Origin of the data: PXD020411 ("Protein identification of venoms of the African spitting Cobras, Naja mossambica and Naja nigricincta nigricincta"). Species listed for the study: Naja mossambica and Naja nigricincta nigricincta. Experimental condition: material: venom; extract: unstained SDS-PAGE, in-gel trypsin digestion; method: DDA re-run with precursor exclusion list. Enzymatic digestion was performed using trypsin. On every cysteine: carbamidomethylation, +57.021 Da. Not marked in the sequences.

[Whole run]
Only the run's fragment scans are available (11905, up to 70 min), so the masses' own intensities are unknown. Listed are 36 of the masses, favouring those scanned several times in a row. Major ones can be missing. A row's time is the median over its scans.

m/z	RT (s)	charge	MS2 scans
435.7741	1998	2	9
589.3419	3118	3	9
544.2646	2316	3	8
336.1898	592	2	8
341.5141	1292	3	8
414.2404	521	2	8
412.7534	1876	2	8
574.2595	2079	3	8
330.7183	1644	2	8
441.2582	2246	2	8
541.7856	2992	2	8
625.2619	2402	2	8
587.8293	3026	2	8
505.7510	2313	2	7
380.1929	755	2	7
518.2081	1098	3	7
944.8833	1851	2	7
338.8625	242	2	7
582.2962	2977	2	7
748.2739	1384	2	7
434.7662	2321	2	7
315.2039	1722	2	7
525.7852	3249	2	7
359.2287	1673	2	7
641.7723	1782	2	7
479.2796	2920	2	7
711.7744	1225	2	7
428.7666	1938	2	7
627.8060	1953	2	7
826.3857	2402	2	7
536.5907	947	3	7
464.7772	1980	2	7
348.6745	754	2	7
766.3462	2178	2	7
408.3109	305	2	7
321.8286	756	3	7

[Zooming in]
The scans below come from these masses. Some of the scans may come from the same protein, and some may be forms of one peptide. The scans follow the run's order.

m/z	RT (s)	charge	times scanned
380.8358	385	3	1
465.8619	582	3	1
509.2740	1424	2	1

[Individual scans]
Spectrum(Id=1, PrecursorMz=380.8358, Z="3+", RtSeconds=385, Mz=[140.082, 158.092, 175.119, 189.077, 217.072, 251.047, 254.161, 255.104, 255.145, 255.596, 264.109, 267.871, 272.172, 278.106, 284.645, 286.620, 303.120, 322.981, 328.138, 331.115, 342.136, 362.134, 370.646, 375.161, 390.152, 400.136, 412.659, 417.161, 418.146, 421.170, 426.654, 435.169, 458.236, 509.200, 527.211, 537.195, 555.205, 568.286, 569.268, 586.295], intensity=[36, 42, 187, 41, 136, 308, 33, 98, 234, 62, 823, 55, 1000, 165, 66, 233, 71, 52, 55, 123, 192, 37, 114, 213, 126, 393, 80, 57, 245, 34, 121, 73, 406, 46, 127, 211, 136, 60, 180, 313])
Likeliest peptide: DFYQ[+0.9840]QAN[+0.9840]PR, highly likely
Protein: tRNA (guanine-N(7)-)-methyltransferase (METTL1, A0A8C6X8I0, Naja naja)
Assigned peaks: 175.12 = y1+, 272.17 = y2+, 458.24 = y4+, 586.30 = y5+, 555.21 = b4+, 158.09 = y1-NH3+, 254.16 = y2-H2O+, 255.15 = y2-NH3+, 569.27 = y5-NH3+, 537.20 = b4-H2O+, 527.21 = a4+, 375.16 = parent-NH3+++, 421.17 = internal YQ[+0.9840]Q

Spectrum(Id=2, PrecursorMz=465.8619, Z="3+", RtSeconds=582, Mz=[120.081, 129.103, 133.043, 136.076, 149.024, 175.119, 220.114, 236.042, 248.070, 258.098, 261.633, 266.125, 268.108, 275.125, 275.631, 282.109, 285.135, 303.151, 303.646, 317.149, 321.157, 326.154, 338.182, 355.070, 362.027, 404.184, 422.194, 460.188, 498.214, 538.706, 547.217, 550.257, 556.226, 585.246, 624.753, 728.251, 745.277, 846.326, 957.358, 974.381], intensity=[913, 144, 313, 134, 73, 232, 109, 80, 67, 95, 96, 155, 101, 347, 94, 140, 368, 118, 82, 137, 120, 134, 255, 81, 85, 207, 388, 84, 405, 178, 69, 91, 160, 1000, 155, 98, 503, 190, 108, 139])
Likeliest peptide: FHHQTCSCYR, almost certain
Protein: Vascular endothelial growth factor C (VEGFC, A0A8C6XBP6, Naja naja)
Assigned peaks: 175.12 = y1+, 338.18 = y2+, 498.21 = y3+, 585.25 = y4+, 745.28 = y5+, 846.33 = y6+, 974.38 = y7+, 556.23 = y8++, 624.75 = y9++, 285.14 = b2+, 422.19 = b3+, 550.26 = b4+, 275.63 = b4++, 326.15 = b5++, 321.16 = y2-NH3+, 728.25 = y5-NH3+, 957.36 = y7-NH3+, 547.22 = y8-H2O++, 404.18 = b3-H2O+, 317.15 = b5-H2O++, 460.19 = parent-NH3+++, 248.07 = internal CS, 266.13 = internal HQ, 275.13 = internal HH, 120.08 = imm. F, 133.04 = imm. C(cam), 136.08 = imm. Y

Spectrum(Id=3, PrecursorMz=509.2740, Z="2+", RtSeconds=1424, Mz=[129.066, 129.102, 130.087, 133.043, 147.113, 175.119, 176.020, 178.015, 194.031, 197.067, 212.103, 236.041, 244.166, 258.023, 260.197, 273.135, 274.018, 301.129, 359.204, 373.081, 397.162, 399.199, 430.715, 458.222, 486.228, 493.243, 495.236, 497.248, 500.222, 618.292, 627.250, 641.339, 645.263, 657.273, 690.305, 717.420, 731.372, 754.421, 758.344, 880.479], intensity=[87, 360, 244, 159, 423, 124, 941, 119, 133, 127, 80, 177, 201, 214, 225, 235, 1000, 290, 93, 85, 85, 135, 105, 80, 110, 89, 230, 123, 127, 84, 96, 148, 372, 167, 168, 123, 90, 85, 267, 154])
Likeliest peptide: HYNTEILK, almost certain
Protein: Vascular endothelial growth factor C (VEGFC, A0A8C6XBP6, Naja naja)
Assigned peaks: 147.11 = y1+, 260.20 = y2+, 717.42 = y6+, 880.48 = y7+, 301.13 = b2+, 645.26 = b5+, 758.34 = b6+, 129.10 = y1-H2O+, 130.09 = y1-NH3+, 397.16 = b3-H2O+, 627.25 = b5-H2O+, 273.14 = a2+, 458.22 = internal NTEI

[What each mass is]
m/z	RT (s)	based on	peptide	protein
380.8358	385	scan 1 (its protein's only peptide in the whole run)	DFYQ[+0.9840]QAN[+0.9840]PR	METTL1 (rests on one peptide)
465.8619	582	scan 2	FHHQTCSCYR	VEGFC
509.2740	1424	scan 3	HYNTEILK	VEGFC

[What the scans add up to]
- Scans 2 and 3: 2 peptides of Vascular endothelial growth factor C (VEGFC, A0A8C6XBP6, Naja naja). These scans cover residues 114-121 and 378-387 of its 421 residues.